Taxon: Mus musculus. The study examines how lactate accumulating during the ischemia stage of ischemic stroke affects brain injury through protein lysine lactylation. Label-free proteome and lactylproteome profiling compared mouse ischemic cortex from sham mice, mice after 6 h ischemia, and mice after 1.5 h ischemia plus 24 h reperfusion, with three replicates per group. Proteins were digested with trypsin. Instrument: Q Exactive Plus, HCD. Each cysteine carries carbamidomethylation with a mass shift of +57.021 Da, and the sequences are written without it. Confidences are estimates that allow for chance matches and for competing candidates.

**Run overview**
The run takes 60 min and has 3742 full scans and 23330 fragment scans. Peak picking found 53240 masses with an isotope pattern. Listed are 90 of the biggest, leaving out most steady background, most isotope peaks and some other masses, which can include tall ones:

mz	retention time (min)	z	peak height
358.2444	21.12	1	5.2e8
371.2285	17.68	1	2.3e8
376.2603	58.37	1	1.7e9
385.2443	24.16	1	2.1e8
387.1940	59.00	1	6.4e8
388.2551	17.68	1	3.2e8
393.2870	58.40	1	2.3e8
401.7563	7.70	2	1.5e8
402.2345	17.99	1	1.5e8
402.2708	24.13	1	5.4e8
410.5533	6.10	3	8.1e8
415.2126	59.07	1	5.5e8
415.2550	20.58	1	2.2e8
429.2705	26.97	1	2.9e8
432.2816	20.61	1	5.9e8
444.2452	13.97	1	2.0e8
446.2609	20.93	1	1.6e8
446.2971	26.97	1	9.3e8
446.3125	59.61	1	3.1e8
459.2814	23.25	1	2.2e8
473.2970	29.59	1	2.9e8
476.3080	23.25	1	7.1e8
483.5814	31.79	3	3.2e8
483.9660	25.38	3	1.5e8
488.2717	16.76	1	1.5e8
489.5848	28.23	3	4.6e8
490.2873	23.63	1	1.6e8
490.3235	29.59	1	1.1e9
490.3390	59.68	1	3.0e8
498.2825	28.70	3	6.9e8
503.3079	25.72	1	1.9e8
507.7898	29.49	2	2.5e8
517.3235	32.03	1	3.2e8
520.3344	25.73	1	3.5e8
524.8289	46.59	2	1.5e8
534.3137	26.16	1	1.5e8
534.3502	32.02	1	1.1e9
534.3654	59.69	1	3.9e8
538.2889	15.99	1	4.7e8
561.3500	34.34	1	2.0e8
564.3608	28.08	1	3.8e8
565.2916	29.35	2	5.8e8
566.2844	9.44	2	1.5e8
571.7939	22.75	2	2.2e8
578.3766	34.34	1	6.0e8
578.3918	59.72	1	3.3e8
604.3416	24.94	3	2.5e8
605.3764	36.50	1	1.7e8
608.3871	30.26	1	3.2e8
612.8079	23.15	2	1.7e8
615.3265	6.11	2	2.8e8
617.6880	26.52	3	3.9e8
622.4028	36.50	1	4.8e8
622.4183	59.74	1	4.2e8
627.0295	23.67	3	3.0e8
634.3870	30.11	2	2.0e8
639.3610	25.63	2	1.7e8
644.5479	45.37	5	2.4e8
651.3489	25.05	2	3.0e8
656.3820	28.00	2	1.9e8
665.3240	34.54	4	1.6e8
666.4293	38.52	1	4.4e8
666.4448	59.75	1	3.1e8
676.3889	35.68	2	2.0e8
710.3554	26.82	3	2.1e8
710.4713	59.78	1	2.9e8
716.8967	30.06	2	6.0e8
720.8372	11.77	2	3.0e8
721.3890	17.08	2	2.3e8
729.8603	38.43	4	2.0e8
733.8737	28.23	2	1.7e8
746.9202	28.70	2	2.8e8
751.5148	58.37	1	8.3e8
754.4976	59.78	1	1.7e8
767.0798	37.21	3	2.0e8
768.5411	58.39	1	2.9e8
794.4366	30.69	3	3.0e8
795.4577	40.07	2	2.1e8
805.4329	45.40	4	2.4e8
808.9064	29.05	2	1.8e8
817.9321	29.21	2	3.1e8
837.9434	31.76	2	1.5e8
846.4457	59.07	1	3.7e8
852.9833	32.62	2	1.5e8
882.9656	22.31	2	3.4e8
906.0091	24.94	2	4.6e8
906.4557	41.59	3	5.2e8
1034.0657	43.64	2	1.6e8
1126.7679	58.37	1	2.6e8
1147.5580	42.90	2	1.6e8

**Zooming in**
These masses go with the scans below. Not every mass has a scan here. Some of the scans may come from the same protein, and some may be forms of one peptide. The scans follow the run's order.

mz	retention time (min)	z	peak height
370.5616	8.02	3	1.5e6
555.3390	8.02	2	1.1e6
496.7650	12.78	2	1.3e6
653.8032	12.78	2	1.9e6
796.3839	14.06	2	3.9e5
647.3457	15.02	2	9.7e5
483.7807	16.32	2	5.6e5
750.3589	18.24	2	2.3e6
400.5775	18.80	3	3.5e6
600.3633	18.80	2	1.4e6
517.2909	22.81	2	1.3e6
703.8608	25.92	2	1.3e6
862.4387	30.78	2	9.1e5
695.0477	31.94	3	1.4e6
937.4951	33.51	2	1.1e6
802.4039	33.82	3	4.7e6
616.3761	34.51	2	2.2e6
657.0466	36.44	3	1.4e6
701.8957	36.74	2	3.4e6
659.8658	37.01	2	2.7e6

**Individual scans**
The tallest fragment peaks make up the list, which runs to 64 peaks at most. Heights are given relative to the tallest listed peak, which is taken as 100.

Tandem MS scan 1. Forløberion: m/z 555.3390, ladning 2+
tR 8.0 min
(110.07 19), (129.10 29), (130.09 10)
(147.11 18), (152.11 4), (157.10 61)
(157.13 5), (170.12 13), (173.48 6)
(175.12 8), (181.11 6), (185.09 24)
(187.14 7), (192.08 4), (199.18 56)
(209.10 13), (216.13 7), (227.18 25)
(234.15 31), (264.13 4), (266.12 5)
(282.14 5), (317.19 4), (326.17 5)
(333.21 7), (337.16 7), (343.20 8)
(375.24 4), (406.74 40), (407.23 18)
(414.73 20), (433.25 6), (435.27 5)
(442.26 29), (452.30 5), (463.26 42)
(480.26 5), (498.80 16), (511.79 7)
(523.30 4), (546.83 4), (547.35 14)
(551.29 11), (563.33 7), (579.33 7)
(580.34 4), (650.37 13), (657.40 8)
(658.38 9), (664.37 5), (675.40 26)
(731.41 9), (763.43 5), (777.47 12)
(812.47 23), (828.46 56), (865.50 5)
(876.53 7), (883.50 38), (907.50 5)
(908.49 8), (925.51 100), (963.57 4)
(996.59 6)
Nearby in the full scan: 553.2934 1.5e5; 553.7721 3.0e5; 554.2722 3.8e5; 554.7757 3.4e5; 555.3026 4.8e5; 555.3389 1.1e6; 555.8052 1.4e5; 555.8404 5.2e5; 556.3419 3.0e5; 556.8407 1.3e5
What it could be:
  LLAHQK[hydroxyisobutyryl]VSK (90%)
Source protein: ATP-dependent 6-phosphofructokinase, liver type (Pfkl, P12382)
Fragment matches: 147.11 [y1]; 234.15 [y2]; 333.21 [y3]; 547.35 [y4]; 675.40 [y5]; 812.47 [y6]; 406.74 [y6++]; 883.50 [y7]; 442.26 [y7++]; 996.59 [y8]; 498.80 [y8++]; 227.18 [b2]; 435.27 [b4]; 563.33 [b5]; 777.47 [b6]; 876.53 [b7]; 963.57 [b8]; 129.10 [y1-H2O]; 130.09 [y1-NH3]; 216.13 [y2-H2O]; 657.40 [y5-H2O]; 658.38 [y5-NH3]; 865.50 [y7-H2O]; 433.25 [y7-H2O++]; 199.18 [a2]; 546.83 [precursor-NH3++]; 181.11 [int. AH-CO]; 209.10 [int. AH]; 266.12 [int. HQ]; 337.16 [int. AHQ]; 343.20 [int. QK[hydroxyisobutyryl]]; 480.26 [int. HQK[hydroxyisobutyryl]]; 551.29 [int. AHQK[hydroxyisobutyryl]]; 579.33 [int. HQK[hydroxyisobutyryl]V]; 110.07 [imm H]

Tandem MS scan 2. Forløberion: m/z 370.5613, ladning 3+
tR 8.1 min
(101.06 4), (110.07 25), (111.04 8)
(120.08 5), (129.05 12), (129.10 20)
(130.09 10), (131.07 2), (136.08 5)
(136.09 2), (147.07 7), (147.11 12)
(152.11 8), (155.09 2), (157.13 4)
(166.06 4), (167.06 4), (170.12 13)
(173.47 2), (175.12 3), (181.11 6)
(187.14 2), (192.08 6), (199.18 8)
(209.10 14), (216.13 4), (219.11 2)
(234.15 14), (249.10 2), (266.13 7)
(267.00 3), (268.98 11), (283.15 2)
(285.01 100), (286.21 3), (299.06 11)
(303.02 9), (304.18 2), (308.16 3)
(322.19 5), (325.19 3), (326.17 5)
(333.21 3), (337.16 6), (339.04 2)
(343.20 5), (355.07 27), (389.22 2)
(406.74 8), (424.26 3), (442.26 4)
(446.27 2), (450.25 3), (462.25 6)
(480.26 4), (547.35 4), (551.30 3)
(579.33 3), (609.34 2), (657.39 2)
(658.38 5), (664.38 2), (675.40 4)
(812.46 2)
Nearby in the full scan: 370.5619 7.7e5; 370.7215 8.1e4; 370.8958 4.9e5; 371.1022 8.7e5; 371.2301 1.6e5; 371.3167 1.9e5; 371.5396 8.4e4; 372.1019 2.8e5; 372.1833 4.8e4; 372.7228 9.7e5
The same neutral mass as scan 1, in a different charge state and at about the same time. The peaks in common include that scan's y1, y2, y3, y4, y5, y6 and y6++.
What it could be:
  LLAHQK[hydroxyisobutyryl]VSK (90%)
Source protein: ATP-dependent 6-phosphofructokinase, liver type (Pfkl, P12382)
Fragment matches: 147.11 [y1]; 234.15 [y2]; 333.21 [y3]; 547.35 [y4]; 675.40 [y5]; 812.46 [y6]; 406.74 [y6++]; 129.10 [y1-H2O]; 130.09 [y1-NH3]; 216.13 [y2-H2O]; 657.39 [y5-H2O]; 658.38 [y5-NH3]; 199.18 [a2]; 322.19 [int. LAH]; 337.16 [int. AHQ]; 442.26 [int. QK[hydroxyisobutyryl]V]; 450.25 [int. LAHQ]; 480.26 [int. HQK[hydroxyisobutyryl]]; 551.30 [int. AHQK[hydroxyisobutyryl]]; 579.33 [int. HQK[hydroxyisobutyryl]V]; 110.07 [imm H]

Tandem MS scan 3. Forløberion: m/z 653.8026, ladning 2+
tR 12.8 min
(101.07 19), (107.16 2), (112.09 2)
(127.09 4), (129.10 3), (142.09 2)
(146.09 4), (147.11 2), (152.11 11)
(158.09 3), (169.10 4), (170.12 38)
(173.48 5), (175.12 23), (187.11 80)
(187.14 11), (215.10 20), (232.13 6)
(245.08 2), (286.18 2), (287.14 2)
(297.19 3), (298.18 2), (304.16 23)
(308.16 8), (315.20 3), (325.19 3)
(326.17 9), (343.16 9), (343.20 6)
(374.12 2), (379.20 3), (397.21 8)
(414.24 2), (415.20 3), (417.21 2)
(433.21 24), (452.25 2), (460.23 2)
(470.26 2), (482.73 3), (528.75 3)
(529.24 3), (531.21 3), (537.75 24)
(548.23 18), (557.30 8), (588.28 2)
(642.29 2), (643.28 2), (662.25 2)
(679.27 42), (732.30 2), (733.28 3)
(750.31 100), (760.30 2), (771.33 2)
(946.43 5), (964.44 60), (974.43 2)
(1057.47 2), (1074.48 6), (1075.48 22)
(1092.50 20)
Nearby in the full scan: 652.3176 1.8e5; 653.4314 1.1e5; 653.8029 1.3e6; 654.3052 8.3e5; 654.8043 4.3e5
What it could be:
  DVQK[hydroxyisobutyryl]AMDEER (90%)
Source protein: ATP-dependent 6-phosphofructokinase, liver type (Pfkl, P12382)
Fragment matches: 175.12 [y1]; 304.16 [y2]; 433.21 [y3]; 548.23 [y4]; 679.27 [y5]; 750.31 [y6]; 964.44 [y7]; 482.73 [y7++]; 1092.50 [y8]; 215.10 [b2]; 343.16 [b3]; 557.30 [b4]; 158.09 [y1-NH3]; 287.14 [y2-NH3]; 415.20 [y3-H2O]; 531.21 [y4-NH3]; 662.25 [y5-NH3]; 732.30 [y6-H2O]; 733.28 [y6-NH3]; 946.43 [y7-H2O]; 1074.48 [y8-H2O]; 1075.48 [y8-NH3]; 537.75 [y8-H2O++]; 187.11 [a2]; 245.08 [int. DE]; 286.18 [int. K[hydroxyisobutyryl]A]; 414.24 [int. QK[hydroxyisobutyryl]A]; 101.07 [imm Q]; 112.09 [imm R-NH3]

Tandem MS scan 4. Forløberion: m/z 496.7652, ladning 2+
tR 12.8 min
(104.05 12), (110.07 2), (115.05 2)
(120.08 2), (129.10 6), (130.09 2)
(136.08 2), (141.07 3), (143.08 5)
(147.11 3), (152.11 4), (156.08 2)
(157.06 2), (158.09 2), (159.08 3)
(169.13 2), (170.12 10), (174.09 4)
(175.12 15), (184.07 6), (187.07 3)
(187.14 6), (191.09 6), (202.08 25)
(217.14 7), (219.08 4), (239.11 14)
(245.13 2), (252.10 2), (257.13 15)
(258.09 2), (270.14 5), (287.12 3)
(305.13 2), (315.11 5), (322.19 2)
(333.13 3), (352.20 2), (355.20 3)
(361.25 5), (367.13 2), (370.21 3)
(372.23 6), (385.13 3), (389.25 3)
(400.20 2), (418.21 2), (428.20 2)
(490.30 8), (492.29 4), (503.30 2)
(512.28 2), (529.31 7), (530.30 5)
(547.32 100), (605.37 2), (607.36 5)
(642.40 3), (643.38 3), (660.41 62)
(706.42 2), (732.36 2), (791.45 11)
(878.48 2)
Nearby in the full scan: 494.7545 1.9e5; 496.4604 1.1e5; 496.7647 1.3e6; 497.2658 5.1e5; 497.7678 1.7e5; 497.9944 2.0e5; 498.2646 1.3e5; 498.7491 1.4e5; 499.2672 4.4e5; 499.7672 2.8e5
What it could be:
  GGSMLGTK[hydroxyisobutyryl]R (90%)
Source protein: ATP-dependent 6-phosphofructokinase, liver type (Pfkl, P12382)
Fragment matches: 175.12 [y1]; 389.25 [y2]; 490.30 [y3]; 547.32 [y4]; 660.41 [y5]; 791.45 [y6]; 878.48 [y7]; 115.05 [b2]; 202.08 [b3]; 333.13 [b4]; 158.09 [y1-NH3]; 372.23 [y2-NH3]; 529.31 [y4-H2O]; 530.30 [y4-NH3]; 642.40 [y5-H2O]; 643.38 [y5-NH3]; 322.19 [y5-NH3++]; 184.07 [b3-H2O]; 315.11 [b4-H2O]; 428.20 [b5-H2O]; 174.09 [a3]; 305.13 [a4]; 141.07 [int. GT-H2O]; 159.08 [int. GT]; 191.09 [int. SM-CO]; 217.14 [int. ML-CO]; 219.08 [int. SM]; 245.13 [int. ML]; 104.05 [imm M]

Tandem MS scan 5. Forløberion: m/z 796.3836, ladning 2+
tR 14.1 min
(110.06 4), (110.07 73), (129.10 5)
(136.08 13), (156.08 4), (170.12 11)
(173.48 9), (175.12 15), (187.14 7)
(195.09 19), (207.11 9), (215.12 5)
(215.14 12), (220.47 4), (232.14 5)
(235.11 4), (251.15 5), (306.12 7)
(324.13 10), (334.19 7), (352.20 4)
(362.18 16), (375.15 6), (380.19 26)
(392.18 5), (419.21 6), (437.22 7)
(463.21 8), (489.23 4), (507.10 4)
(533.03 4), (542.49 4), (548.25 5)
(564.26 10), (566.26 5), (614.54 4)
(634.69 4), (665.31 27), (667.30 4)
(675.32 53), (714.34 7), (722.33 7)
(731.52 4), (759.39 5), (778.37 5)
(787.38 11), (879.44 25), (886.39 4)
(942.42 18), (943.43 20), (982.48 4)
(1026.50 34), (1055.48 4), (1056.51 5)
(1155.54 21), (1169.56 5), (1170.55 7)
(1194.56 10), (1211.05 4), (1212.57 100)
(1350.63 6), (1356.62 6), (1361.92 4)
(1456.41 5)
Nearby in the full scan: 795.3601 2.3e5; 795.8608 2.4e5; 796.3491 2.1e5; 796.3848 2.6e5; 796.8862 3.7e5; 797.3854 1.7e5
What it could be:
  ELHGEFK[hydroxyisobutyryl]TTACGR (90%)
Source protein: Neuronal membrane glycoprotein M6-b (Gpm6b, P35803)
Fragment matches: 175.12 [y1]; 232.14 [y2]; 392.18 [y3]; 463.21 [y4]; 564.26 [y5]; 665.31 [y6]; 879.44 [y7]; 1026.50 [y8]; 1155.54 [y9]; 1212.57 [y10]; 675.32 [y11++]; 380.19 [b3]; 437.22 [b4]; 566.26 [b5]; 215.12 [y2-NH3]; 375.15 [y3-NH3]; 1194.56 [y10-H2O]; 362.18 [b3-H2O]; 419.21 [b4-H2O]; 548.25 [b5-H2O]; 215.14 [a2]; 352.20 [a3]; 787.38 [precursor-H2O++]; 195.09 [int. HG]; 251.15 [int. LH]; 306.12 [int. HGE-H2O]; 324.13 [int. HGE]; 110.07 [imm H]

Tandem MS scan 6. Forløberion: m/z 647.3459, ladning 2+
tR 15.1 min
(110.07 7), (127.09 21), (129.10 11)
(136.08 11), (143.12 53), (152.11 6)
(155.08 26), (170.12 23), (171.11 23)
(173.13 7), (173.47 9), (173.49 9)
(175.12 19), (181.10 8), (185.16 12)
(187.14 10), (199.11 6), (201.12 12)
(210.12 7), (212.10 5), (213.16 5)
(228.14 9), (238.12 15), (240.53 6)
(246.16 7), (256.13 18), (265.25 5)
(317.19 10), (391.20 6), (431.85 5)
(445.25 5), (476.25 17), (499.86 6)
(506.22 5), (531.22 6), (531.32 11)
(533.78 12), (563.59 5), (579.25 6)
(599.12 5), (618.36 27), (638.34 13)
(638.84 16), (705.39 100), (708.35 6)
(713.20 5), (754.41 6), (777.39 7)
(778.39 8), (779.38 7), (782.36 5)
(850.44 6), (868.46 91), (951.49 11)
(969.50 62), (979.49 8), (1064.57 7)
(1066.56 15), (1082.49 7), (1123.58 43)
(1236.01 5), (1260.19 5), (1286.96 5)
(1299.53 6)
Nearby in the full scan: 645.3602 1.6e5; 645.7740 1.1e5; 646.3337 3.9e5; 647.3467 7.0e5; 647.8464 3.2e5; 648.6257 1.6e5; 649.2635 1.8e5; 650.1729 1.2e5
What it could be:
  GIGPTYSSK[hydroxyisobutyryl]AAR (90%)
Source protein: Adenylosuccinate synthetase isozyme 1 (Adss1, P28650)
Fragment matches: 175.12 [y1]; 246.16 [y2]; 317.19 [y3]; 531.32 [y4]; 618.36 [y5]; 705.39 [y6]; 868.46 [y7]; 969.50 [y8]; 1066.56 [y9]; 533.78 [y9++]; 1123.58 [y10]; 171.11 [b2]; 228.14 [b3]; 850.44 [y7-H2O]; 951.49 [y8-H2O]; 476.25 [y8-H2O++]; 210.12 [b3-H2O]; 143.12 [a2]; 638.34 [precursor-H2O++]; 127.09 [int. GP-CO]; 155.08 [int. GP]; 181.10 [int. PT-H2O]; 199.11 [int. PT]; 238.12 [int. GPT-H2O]; 256.13 [int. GPT]; 136.08 [imm Y]; 638.84 [precursor-H2O++ M+1]

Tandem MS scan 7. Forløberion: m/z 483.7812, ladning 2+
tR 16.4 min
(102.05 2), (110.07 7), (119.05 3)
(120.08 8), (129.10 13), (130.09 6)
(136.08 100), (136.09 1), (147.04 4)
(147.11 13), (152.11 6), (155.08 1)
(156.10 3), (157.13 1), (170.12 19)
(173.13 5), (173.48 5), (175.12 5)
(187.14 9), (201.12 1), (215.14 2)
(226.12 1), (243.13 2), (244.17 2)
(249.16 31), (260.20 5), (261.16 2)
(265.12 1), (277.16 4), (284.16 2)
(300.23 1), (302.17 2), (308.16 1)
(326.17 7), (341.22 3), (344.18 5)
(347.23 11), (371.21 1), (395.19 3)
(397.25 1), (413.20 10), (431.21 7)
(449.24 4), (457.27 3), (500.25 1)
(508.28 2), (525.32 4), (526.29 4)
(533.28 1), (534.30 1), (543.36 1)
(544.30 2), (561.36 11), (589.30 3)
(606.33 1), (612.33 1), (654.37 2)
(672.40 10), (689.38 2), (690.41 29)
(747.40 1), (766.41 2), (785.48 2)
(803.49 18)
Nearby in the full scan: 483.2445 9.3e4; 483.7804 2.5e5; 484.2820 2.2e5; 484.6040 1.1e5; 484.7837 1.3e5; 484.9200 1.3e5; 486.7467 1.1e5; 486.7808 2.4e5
What it could be:
  YLEK[hydroxyisobutyryl]SIK (90%)
Source protein: Neurolysin, mitochondrial (Nln, Q91YP2)
Fragment matches: 147.11 [y1]; 260.20 [y2]; 347.23 [y3]; 561.36 [y4]; 690.41 [y5]; 803.49 [y6]; 277.16 [b2]; 129.10 [y1-H2O]; 130.09 [y1-NH3]; 672.40 [y5-H2O]; 785.48 [y6-H2O]; 249.16 [a2]; 173.13 [int. SI-CO]; 201.12 [int. SI]; 215.14 [int. LE-CO]; 243.13 [int. LE]; 284.16 [int. K[hydroxyisobutyryl]S-H2O]; 302.17 [int. K[hydroxyisobutyryl]S]; 326.17 [int. EK[hydroxyisobutyryl]-H2O]; 344.18 [int. EK[hydroxyisobutyryl]]; 413.20 [int. EK[hydroxyisobutyryl]S-H2O]; 431.21 [int. EK[hydroxyisobutyryl]S]; 544.30 [int. LEK[hydroxyisobutyryl]S]; 102.05 [imm E]; 136.08 [imm Y]

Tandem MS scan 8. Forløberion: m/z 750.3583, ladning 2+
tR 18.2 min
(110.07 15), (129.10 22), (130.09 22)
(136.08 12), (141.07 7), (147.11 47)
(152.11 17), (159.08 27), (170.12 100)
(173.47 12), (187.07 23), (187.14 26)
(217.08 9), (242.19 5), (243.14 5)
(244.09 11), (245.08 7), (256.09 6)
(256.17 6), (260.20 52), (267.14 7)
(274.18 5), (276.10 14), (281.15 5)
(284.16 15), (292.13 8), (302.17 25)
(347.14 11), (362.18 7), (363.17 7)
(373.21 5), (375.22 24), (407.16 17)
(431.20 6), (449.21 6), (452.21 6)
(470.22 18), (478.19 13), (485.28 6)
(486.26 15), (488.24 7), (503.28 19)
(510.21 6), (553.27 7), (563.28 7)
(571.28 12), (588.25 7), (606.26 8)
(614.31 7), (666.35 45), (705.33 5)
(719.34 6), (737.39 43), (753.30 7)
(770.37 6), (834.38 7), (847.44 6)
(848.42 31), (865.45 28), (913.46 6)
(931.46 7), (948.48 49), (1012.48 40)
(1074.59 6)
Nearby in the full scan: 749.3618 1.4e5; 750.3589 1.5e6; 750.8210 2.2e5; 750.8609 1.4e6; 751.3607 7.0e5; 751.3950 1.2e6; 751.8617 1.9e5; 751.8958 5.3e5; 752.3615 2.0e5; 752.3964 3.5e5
What it could be:
  DASK[hydroxyisobutyryl]M[Oxidation]QAYQDIK (90%)
Source protein: Neuronal membrane glycoprotein M6-b (Gpm6b, P35803)
Fragment matches: 147.11 [y1]; 260.20 [y2]; 375.22 [y3]; 503.28 [y4]; 666.35 [y5]; 737.39 [y6]; 865.45 [y7]; 1012.48 [y8]; 187.07 [b2]; 488.24 [b4]; 834.38 [b7]; 129.10 [y1-H2O]; 130.09 [y1-NH3]; 242.19 [y2-H2O]; 485.28 [y4-H2O]; 486.26 [y4-NH3]; 847.44 [y7-H2O]; 848.42 [y7-NH3]; 948.48 [y8-CH4SO]; 256.09 [b3-H2O]; 470.22 [b4-H2O]; 770.37 [b7-CH4SO]; 159.08 [a2]; 244.09 [int. QD]; 274.18 [int. SK[hydroxyisobutyryl]-CO]; 276.10 [int. M[Oxidation]Q]; 284.16 [int. SK[hydroxyisobutyryl]-H2O]; 292.13 [int. YQ]; 302.17 [int. SK[hydroxyisobutyryl]]; 347.14 [int. M[Oxidation]QA]; 362.18 [int. K[hydroxyisobutyryl]M[Oxidation]]; 363.17 [int. QAY]; 373.21 [int. ASK[hydroxyisobutyryl]]; 407.16 [int. YQD]; 478.19 [int. AYQD]; 136.08 [imm Y]

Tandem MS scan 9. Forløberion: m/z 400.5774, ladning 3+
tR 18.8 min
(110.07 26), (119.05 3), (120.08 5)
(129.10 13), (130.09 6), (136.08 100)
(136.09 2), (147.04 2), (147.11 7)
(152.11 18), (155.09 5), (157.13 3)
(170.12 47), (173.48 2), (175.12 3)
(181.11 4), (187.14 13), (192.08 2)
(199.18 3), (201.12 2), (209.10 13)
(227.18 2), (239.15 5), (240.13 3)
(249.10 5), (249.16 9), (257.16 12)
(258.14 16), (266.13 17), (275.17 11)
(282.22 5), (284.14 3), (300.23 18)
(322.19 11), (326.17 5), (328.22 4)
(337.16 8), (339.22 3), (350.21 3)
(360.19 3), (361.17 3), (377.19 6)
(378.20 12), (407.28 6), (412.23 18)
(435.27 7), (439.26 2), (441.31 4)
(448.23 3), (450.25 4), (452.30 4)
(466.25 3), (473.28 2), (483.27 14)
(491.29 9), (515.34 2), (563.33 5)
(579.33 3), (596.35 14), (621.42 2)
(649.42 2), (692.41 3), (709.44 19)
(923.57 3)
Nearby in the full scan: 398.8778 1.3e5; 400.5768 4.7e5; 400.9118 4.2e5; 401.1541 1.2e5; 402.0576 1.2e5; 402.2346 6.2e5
What it could be:
  IYK[hydroxyisobutyryl]LLAHQK (90%)
Source protein: ATP-dependent 6-phosphofructokinase, liver type (Pfkl, P12382)
Fragment matches: 147.11 [y1]; 275.17 [y2]; 412.23 [y3]; 483.27 [y4]; 596.35 [y5]; 709.44 [y6]; 923.57 [y7]; 491.29 [b3]; 129.10 [y1-H2O]; 130.09 [y1-NH3]; 257.16 [y2-H2O]; 258.14 [y2-NH3]; 692.41 [y6-NH3]; 473.28 [b3-H2O]; 249.16 [a2]; 199.18 [int. LL-CO]; 209.10 [int. AH]; 227.18 [int. LL]; 266.13 [int. HQ]; 300.23 [int. K[hydroxyisobutyryl]L-CO]; 322.19 [int. LAH]; 328.22 [int. K[hydroxyisobutyryl]L]; 337.16 [int. AHQ]; 378.20 [int. YK[hydroxyisobutyryl]]; 435.27 [int. LLAH]; 441.31 [int. K[hydroxyisobutyryl]LL]; 450.25 [int. LAHQ]; 110.07 [imm H]; 136.08 [imm Y]

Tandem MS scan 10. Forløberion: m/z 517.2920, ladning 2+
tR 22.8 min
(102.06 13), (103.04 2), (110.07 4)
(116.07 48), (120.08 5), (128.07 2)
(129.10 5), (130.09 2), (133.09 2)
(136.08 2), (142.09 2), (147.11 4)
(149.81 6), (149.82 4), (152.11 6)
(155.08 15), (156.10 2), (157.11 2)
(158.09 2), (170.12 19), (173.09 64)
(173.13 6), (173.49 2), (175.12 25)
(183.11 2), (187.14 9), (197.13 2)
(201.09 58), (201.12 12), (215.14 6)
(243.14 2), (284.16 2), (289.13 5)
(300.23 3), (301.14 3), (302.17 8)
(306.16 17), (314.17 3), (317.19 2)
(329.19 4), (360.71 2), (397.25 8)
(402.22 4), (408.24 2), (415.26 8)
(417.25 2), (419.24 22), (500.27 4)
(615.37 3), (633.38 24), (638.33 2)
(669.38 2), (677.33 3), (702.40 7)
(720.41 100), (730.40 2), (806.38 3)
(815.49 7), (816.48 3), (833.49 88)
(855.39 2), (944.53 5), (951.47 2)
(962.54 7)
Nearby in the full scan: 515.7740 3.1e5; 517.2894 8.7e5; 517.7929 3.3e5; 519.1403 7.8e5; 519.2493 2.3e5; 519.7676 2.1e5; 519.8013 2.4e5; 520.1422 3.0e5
What it could be:
  AELSK[hydroxyisobutyryl]IMR (90%)
Source protein: Vacuolar protein sorting-associated protein 53 homolog (Vps53, Q8CCB4)
Fragment matches: 175.12 [y1]; 306.16 [y2]; 419.24 [y3]; 633.38 [y4]; 317.19 [y4++]; 720.41 [y5]; 360.71 [y5++]; 833.49 [y6]; 417.25 [y6++]; 962.54 [y7]; 201.09 [b2]; 314.17 [b3]; 157.11 [y1-H2O]; 158.09 [y1-NH3]; 289.13 [y2-NH3]; 402.22 [y3-NH3]; 615.37 [y4-H2O]; 702.40 [y5-H2O]; 815.49 [y6-H2O]; 816.48 [y6-NH3]; 408.24 [y6-H2O++]; 944.53 [y7-H2O]; 173.09 [a2]; 215.14 [int. EL-CO]; 243.14 [int. EL]; 284.16 [int. SK[hydroxyisobutyryl]-H2O]; 302.17 [int. SK[hydroxyisobutyryl]]; 397.25 [int. LSK[hydroxyisobutyryl]-H2O]; 415.26 [int. LSK[hydroxyisobutyryl]]; 102.06 [imm E]

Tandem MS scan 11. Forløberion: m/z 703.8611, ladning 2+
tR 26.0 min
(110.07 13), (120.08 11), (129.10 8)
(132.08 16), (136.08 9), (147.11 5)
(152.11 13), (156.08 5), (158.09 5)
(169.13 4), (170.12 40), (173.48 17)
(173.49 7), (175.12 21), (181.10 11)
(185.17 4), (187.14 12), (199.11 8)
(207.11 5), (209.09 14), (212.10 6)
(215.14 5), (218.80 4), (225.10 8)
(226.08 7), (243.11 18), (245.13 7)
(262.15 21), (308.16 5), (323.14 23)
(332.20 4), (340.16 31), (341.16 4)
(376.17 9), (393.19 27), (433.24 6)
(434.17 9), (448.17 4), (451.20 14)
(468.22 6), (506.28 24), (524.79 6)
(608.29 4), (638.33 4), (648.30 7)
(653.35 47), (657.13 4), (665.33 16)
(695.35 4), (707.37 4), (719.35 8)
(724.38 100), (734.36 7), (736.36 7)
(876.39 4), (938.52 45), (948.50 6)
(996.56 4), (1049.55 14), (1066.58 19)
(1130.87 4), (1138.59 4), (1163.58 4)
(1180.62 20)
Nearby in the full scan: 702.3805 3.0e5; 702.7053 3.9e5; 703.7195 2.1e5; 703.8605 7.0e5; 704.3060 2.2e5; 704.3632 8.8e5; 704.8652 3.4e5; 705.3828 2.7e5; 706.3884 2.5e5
What it could be:
  EPNQK[hydroxyisobutyryl]AFLMSR (90%)
Source protein: Neurolysin, mitochondrial (Nln, Q91YP2)
Fragment matches: 175.12 [y1]; 262.15 [y2]; 393.19 [y3]; 506.28 [y4]; 653.35 [y5]; 724.38 [y6]; 938.52 [y7]; 1066.58 [y8]; 1180.62 [y9]; 158.09 [y1-NH3]; 245.13 [y2-NH3]; 376.17 [y3-NH3]; 1049.55 [y8-NH3]; 524.79 [y8-H2O++]; 209.09 [b2-H2O]; 323.14 [b3-H2O]; 451.20 [b4-H2O]; 665.33 [b5-H2O]; 199.11 [a2]; 695.35 [precursor-NH3++]; 212.10 [int. PN]; 243.11 [int. NQ]; 332.20 [int. AFL]; 340.16 [int. PNQ]; 433.24 [int. K[hydroxyisobutyryl]AF]; 120.08 [imm F]

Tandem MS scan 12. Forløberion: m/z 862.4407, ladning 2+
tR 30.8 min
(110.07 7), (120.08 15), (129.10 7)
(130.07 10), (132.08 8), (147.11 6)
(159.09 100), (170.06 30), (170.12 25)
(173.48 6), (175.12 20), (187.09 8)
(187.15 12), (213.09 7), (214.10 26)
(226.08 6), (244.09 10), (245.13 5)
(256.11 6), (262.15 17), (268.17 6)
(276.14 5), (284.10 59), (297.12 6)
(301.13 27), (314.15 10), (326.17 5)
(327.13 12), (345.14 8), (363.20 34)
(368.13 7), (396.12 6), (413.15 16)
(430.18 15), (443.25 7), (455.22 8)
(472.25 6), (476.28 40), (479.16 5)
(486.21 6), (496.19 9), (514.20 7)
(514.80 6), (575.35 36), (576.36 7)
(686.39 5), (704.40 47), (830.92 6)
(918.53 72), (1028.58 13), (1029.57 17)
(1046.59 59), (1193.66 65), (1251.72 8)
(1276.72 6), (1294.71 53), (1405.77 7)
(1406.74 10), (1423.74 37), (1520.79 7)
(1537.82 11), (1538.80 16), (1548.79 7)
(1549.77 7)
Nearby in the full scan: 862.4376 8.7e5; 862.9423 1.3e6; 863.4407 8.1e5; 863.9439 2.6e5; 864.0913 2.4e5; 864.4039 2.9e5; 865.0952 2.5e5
What it could be:
  WNETFQK[hydroxyisobutyryl]EVLTSR (90%)
Source protein: Epimerase family protein SDR39U1 (Sdr39u1, Q5M8N4)
Fragment matches: 175.12 [y1]; 262.15 [y2]; 363.20 [y3]; 476.28 [y4]; 575.35 [y5]; 704.40 [y6]; 918.53 [y7]; 1046.59 [y8]; 1193.66 [y9]; 1294.71 [y10]; 1423.74 [y11]; 301.13 [b2]; 430.18 [b3]; 1549.77 [b12]; 245.13 [y2-NH3]; 686.39 [y6-H2O]; 1028.58 [y8-H2O]; 1029.57 [y8-NH3]; 514.80 [y8-H2O++]; 284.10 [b2-NH3]; 413.15 [b3-NH3]; 514.20 [b4-NH3]; 226.08 [int. NE-H2O]; 244.09 [int. NE]; 276.14 [int. FQ]; 327.13 [int. NET-H2O]; 345.14 [int. NET]; 443.25 [int. K[hydroxyisobutyryl]EV]; 472.25 [int. QK[hydroxyisobutyryl]E]; 120.08 [imm F]; 159.09 [imm W]

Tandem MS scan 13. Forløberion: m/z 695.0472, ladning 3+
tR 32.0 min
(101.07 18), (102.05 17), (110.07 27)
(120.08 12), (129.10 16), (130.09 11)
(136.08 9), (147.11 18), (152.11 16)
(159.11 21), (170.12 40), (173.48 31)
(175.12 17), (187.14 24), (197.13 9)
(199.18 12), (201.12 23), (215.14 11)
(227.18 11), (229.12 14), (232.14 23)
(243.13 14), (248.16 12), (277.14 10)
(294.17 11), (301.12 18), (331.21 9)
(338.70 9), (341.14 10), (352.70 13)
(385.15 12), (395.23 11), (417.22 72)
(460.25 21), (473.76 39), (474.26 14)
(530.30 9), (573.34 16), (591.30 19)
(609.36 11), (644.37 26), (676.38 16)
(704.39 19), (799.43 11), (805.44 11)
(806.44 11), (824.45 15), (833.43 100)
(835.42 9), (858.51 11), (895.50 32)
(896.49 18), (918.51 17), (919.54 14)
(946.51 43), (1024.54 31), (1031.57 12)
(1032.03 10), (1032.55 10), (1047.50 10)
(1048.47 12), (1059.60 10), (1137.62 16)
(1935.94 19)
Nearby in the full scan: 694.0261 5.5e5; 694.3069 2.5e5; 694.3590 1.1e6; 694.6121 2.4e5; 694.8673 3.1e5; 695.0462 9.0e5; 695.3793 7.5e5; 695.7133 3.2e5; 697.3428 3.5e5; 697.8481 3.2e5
What it could be:
  HRPEALELLEAQSK[hydroxyisobutyryl]FTK (90%)
Source protein: Kv channel-interacting protein 4 (Kcnip4, Q6PHZ8)
Fragment matches: 147.11 [y1]; 248.16 [y2]; 395.23 [y3]; 609.36 [y4]; 824.45 [y6]; 895.50 [y7]; 1024.54 [y8]; 1137.62 [y9]; 294.17 [b2]; 591.30 [b5]; 704.39 [b6]; 352.70 [b6++]; 833.43 [b7]; 417.22 [b7++]; 946.51 [b8]; 473.76 [b8++]; 1059.60 [b9]; 530.30 [b9++]; 129.10 [y1-H2O]; 130.09 [y1-NH3]; 806.44 [y6-H2O]; 277.14 [b2-NH3]; 805.44 [a7]; 199.18 [int. LL-CO]; 215.14 [int. LE-CO]; 227.18 [int. LL]; 243.13 [int. LE]; 101.07 [imm Q]; 102.05 [imm E]; 110.07 [imm H]; 120.08 [imm F]

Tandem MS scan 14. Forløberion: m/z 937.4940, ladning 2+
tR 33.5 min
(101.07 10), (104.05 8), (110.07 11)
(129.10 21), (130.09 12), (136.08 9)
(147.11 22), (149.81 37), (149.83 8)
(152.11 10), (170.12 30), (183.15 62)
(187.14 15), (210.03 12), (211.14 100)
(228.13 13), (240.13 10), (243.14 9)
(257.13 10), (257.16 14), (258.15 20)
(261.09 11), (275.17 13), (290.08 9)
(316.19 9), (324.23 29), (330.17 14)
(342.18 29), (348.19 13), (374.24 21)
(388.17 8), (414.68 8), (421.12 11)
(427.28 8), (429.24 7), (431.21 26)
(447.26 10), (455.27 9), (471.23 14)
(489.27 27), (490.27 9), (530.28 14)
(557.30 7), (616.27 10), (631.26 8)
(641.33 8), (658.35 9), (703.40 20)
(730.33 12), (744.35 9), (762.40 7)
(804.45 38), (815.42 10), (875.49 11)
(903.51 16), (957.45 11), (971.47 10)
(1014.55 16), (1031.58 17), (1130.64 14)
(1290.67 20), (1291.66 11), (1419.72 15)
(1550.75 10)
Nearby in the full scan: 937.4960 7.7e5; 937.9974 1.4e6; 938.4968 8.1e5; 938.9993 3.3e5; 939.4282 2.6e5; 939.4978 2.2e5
What it could be:
  LPLMECVQVTK[hydroxyisobutyryl]DVQK (90%)
Source protein: ATP-dependent 6-phosphofructokinase, liver type (Pfkl, P12382)
Fragment matches: 147.11 [y1]; 275.17 [y2]; 374.24 [y3]; 489.27 [y4]; 703.40 [y5]; 804.45 [y6]; 903.51 [y7]; 1031.58 [y8]; 1130.64 [y9]; 1290.67 [y10]; 1419.72 [y11]; 1550.75 [y12]; 211.14 [b2]; 324.23 [b3]; 455.27 [b4]; 744.35 [b6]; 971.47 [b8]; 129.10 [y1-H2O]; 130.09 [y1-NH3]; 257.16 [y2-H2O]; 258.15 [y2-NH3]; 1014.55 [y8-NH3]; 183.15 [a2]; 427.28 [a4]; 228.13 [int. VQ]; 261.09 [int. ME]; 290.08 [int. EC]; 316.19 [int. TK[hydroxyisobutyryl]]; 330.17 [int. K[hydroxyisobutyryl]D]; 342.18 [int. PLM]; 388.17 [int. CVQ]; 421.12 [int. MEC]; 429.24 [int. K[hydroxyisobutyryl]DV]; 431.21 [int. TK[hydroxyisobutyryl]D]; 471.23 [int. PLME]; 530.28 [int. VTK[hydroxyisobutyryl]D]; 631.26 [int. PLMEC]; 730.33 [int. PLMECV]; 101.07 [imm Q]; 104.05 [imm M]

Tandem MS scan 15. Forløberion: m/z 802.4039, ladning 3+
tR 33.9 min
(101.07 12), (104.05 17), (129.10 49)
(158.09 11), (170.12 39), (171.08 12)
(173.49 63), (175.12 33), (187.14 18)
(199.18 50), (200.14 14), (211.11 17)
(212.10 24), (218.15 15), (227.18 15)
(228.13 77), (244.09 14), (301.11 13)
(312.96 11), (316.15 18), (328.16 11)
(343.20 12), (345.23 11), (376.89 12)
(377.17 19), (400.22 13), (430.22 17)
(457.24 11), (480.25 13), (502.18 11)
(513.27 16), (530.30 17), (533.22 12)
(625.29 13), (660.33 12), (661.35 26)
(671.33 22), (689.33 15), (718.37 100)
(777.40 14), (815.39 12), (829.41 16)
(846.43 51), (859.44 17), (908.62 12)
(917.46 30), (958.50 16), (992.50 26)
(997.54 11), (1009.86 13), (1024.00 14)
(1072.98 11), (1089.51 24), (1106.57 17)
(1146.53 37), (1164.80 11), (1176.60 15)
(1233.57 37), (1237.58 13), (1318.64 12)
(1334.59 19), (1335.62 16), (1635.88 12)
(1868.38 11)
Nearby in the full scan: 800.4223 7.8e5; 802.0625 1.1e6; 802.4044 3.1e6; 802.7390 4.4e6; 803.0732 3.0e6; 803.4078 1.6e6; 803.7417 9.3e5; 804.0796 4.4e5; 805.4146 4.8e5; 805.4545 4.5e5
What it could be:
  MSGAGK[hydroxyisobutyryl]AIGVLTSGGDAQGMNAAVR (85%)
Source protein: ATP-dependent 6-phosphofructokinase, liver type (Pfkl, P12382)
Fragment matches: 175.12 [y1]; 345.23 [y3]; 530.30 [y5]; 661.35 [y6]; 718.37 [y7]; 846.43 [y8]; 917.46 [y9]; 1089.51 [y11]; 1146.53 [y12]; 1233.57 [y13]; 689.33 [b7]; 859.44 [b9]; 430.22 [b9++]; 958.50 [b10]; 158.09 [y1-NH3]; 829.41 [y8-NH3]; 244.09 [int. GDA]; 301.11 [int. GGDA]; 343.20 [int. AGK[hydroxyisobutyryl]]; 400.22 [int. GAGK[hydroxyisobutyryl]]; 101.07 [imm Q]; 104.05 [imm M]

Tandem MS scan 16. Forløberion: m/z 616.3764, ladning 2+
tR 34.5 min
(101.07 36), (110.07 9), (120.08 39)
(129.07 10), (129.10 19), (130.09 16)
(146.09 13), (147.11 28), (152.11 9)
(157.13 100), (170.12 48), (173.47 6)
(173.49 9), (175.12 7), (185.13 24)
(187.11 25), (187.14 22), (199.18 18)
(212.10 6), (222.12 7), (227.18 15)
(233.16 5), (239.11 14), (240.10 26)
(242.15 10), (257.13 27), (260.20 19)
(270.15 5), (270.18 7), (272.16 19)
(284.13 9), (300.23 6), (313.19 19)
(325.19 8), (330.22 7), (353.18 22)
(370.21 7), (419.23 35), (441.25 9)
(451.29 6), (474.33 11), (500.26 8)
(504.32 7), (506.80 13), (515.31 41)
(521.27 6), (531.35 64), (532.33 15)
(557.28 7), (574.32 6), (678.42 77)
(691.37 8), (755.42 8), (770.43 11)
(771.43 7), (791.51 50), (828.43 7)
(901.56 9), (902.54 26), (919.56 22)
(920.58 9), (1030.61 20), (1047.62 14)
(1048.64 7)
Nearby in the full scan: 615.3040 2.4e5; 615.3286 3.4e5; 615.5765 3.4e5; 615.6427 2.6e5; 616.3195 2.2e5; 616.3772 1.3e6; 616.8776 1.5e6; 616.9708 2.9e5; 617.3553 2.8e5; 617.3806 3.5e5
What it could be:
  AIQQLFGK[hydroxyisobutyryl]IK (90%)
Source protein: Vacuolar protein sorting-associated protein 53 homolog (Vps53, Q8CCB4)
Fragment matches: 147.11 [y1]; 260.20 [y2]; 474.33 [y3]; 531.35 [y4]; 678.42 [y5]; 791.51 [y6]; 919.56 [y7]; 1047.62 [y8]; 185.13 [b2]; 313.19 [b3]; 441.25 [b4]; 129.10 [y1-H2O]; 130.09 [y1-NH3]; 902.54 [y7-NH3]; 157.13 [a2]; 242.15 [int. IQ]; 257.13 [int. QQ]; 272.16 [int. GK[hydroxyisobutyryl]]; 370.21 [int. IQQ]; 419.23 [int. FGK[hydroxyisobutyryl]]; 101.07 [imm Q]; 120.08 [imm F]

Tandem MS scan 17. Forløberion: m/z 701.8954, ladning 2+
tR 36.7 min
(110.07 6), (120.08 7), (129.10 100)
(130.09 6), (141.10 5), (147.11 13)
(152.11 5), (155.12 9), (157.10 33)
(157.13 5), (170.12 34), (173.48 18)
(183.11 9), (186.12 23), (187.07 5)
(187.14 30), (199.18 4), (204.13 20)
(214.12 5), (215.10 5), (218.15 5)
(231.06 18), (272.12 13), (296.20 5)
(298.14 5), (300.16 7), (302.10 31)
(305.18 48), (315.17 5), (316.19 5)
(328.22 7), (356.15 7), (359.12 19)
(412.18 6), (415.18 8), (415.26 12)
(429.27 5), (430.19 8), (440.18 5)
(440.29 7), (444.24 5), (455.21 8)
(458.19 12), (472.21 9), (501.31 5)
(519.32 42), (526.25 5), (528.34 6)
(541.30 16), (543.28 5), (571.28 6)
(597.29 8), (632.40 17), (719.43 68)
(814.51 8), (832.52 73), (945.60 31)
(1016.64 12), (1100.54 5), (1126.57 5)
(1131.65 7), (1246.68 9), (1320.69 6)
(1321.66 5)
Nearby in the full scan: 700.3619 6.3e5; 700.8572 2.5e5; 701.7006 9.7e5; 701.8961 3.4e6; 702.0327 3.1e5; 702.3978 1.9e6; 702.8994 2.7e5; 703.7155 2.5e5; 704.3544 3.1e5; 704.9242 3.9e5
What it could be:
  GVDDALLSLK[hydroxyisobutyryl]TGK (90%)
Source protein: Glutamate receptor ionotropic, NMDA 2B (Grin2b, Q01097)
Fragment matches: 147.11 [y1]; 204.13 [y2]; 305.18 [y3]; 519.32 [y4]; 632.40 [y5]; 719.43 [y6]; 832.52 [y7]; 945.60 [y8]; 1016.64 [y9]; 1131.65 [y10]; 1246.68 [y11]; 157.10 [b2]; 272.12 [b3]; 458.19 [b5]; 571.28 [b6]; 130.09 [y1-NH3]; 186.12 [y2-H2O]; 501.31 [y4-H2O]; 814.51 [y7-H2O]; 440.18 [b5-H2O]; 541.30 [b10-NH3++]; 129.10 [a2]; 430.19 [a5]; 543.28 [a6]; 187.07 [int. DA]; 215.10 [int. VD]; 231.06 [int. DD]; 300.16 [int. DAL]; 302.10 [int. DDA]; 316.19 [int. K[hydroxyisobutyryl]T]; 328.22 [int. LK[hydroxyisobutyryl]]; 415.18 [int. DDAL]; 415.26 [int. SLK[hydroxyisobutyryl]]; 429.27 [int. LK[hydroxyisobutyryl]T]; 528.34 [int. LSLK[hydroxyisobutyryl]]

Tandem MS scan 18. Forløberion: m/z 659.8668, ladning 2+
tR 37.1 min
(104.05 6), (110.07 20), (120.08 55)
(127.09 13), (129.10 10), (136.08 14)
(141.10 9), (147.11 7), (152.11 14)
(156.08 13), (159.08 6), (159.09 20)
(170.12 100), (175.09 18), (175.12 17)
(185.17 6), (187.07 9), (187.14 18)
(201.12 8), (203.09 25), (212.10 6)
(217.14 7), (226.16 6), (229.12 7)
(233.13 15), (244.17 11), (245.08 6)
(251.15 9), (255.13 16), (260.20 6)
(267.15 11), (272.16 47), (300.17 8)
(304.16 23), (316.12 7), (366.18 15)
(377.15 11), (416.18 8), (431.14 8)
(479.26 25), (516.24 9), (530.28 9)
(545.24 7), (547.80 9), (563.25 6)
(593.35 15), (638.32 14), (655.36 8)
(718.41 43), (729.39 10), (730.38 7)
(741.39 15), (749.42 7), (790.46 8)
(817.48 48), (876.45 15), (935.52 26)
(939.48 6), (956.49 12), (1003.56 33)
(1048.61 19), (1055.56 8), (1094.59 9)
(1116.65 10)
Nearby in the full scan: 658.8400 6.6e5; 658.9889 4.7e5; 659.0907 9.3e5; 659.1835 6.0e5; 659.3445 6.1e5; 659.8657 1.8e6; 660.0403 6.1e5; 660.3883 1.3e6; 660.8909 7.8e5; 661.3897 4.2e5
What it could be:
  AMLWVSEK[hydroxyisobutyryl]LR (90%)
Source protein: ATP-dependent 6-phosphofructokinase, liver type (Pfkl, P12382)
Fragment matches: 175.12 [y1]; 718.41 [y5]; 817.48 [y6]; 1003.56 [y7]; 1116.65 [y8]; 203.09 [b2]; 175.09 [a2]; 530.28 [int. MLWV]; 104.05 [imm M]; 159.09 [imm W]

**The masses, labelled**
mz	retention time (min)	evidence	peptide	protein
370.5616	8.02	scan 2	LLAHQK[hydroxyisobutyryl]VSK	Pfkl
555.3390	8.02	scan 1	LLAHQK[hydroxyisobutyryl]VSK	Pfkl
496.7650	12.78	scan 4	GGSMLGTK[hydroxyisobutyryl]R	Pfkl
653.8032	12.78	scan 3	DVQK[hydroxyisobutyryl]AMDEER	Pfkl
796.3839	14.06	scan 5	ELHGEFK[hydroxyisobutyryl]TTACGR	Gpm6b
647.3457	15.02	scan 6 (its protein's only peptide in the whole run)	GIGPTYSSK[hydroxyisobutyryl]AAR	Adss1 (rests on one peptide)
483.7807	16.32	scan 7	YLEK[hydroxyisobutyryl]SIK	Nln
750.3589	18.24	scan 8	DASK[hydroxyisobutyryl]M[Oxidation]QAYQDIK	Gpm6b
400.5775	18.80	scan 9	IYK[hydroxyisobutyryl]LLAHQK	Pfkl
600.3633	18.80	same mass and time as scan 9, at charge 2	IYK[hydroxyisobutyryl]LLAHQK	Pfkl
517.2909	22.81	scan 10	AELSK[hydroxyisobutyryl]IMR	Vps53
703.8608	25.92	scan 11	EPNQK[hydroxyisobutyryl]AFLMSR	Nln
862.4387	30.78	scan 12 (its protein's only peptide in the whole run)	WNETFQK[hydroxyisobutyryl]EVLTSR	Sdr39u1 (rests on one peptide)
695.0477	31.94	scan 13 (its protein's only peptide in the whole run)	HRPEALELLEAQSK[hydroxyisobutyryl]FTK	Kcnip4 (rests on one peptide)
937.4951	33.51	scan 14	LPLMECVQVTK[hydroxyisobutyryl]DVQK	Pfkl
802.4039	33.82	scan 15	MSGAGK[hydroxyisobutyryl]AIGVLTSGGDAQGMNAAVR	Pfkl
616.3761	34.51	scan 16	AIQQLFGK[hydroxyisobutyryl]IK	Vps53
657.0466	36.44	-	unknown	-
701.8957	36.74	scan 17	GVDDALLSLK[hydroxyisobutyryl]TGK	Grin2b
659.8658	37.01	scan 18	AMLWVSEK[hydroxyisobutyryl]LR	Pfkl

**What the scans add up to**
- Scans 1, 2, 3, 4, 9, 14, 15 and 18: 7 peptides of ATP-dependent 6-phosphofructokinase, liver type (Pfkl, P12382). These scans cover residues 11-35, 346-366, 384-395, 462-470 and 682-691 of its 780 residues.
- Scans 5 and 8: 2 peptides of Neuronal membrane glycoprotein M6-b (Gpm6b, P35803). These scans cover residues 158-170 and 295-306 of its 328 residues.
- Scans 7 and 11: 2 peptides of Neurolysin, mitochondrial (Nln, Q91YP2). These scans cover residues 165-171 and 689-699 of its 704 residues.
- Scans 10 and 16: 2 peptides of Vacuolar protein sorting-associated protein 53 homolog (Vps53, Q8CCB4). These scans cover residues 103-112 and 326-333 of its 832 residues.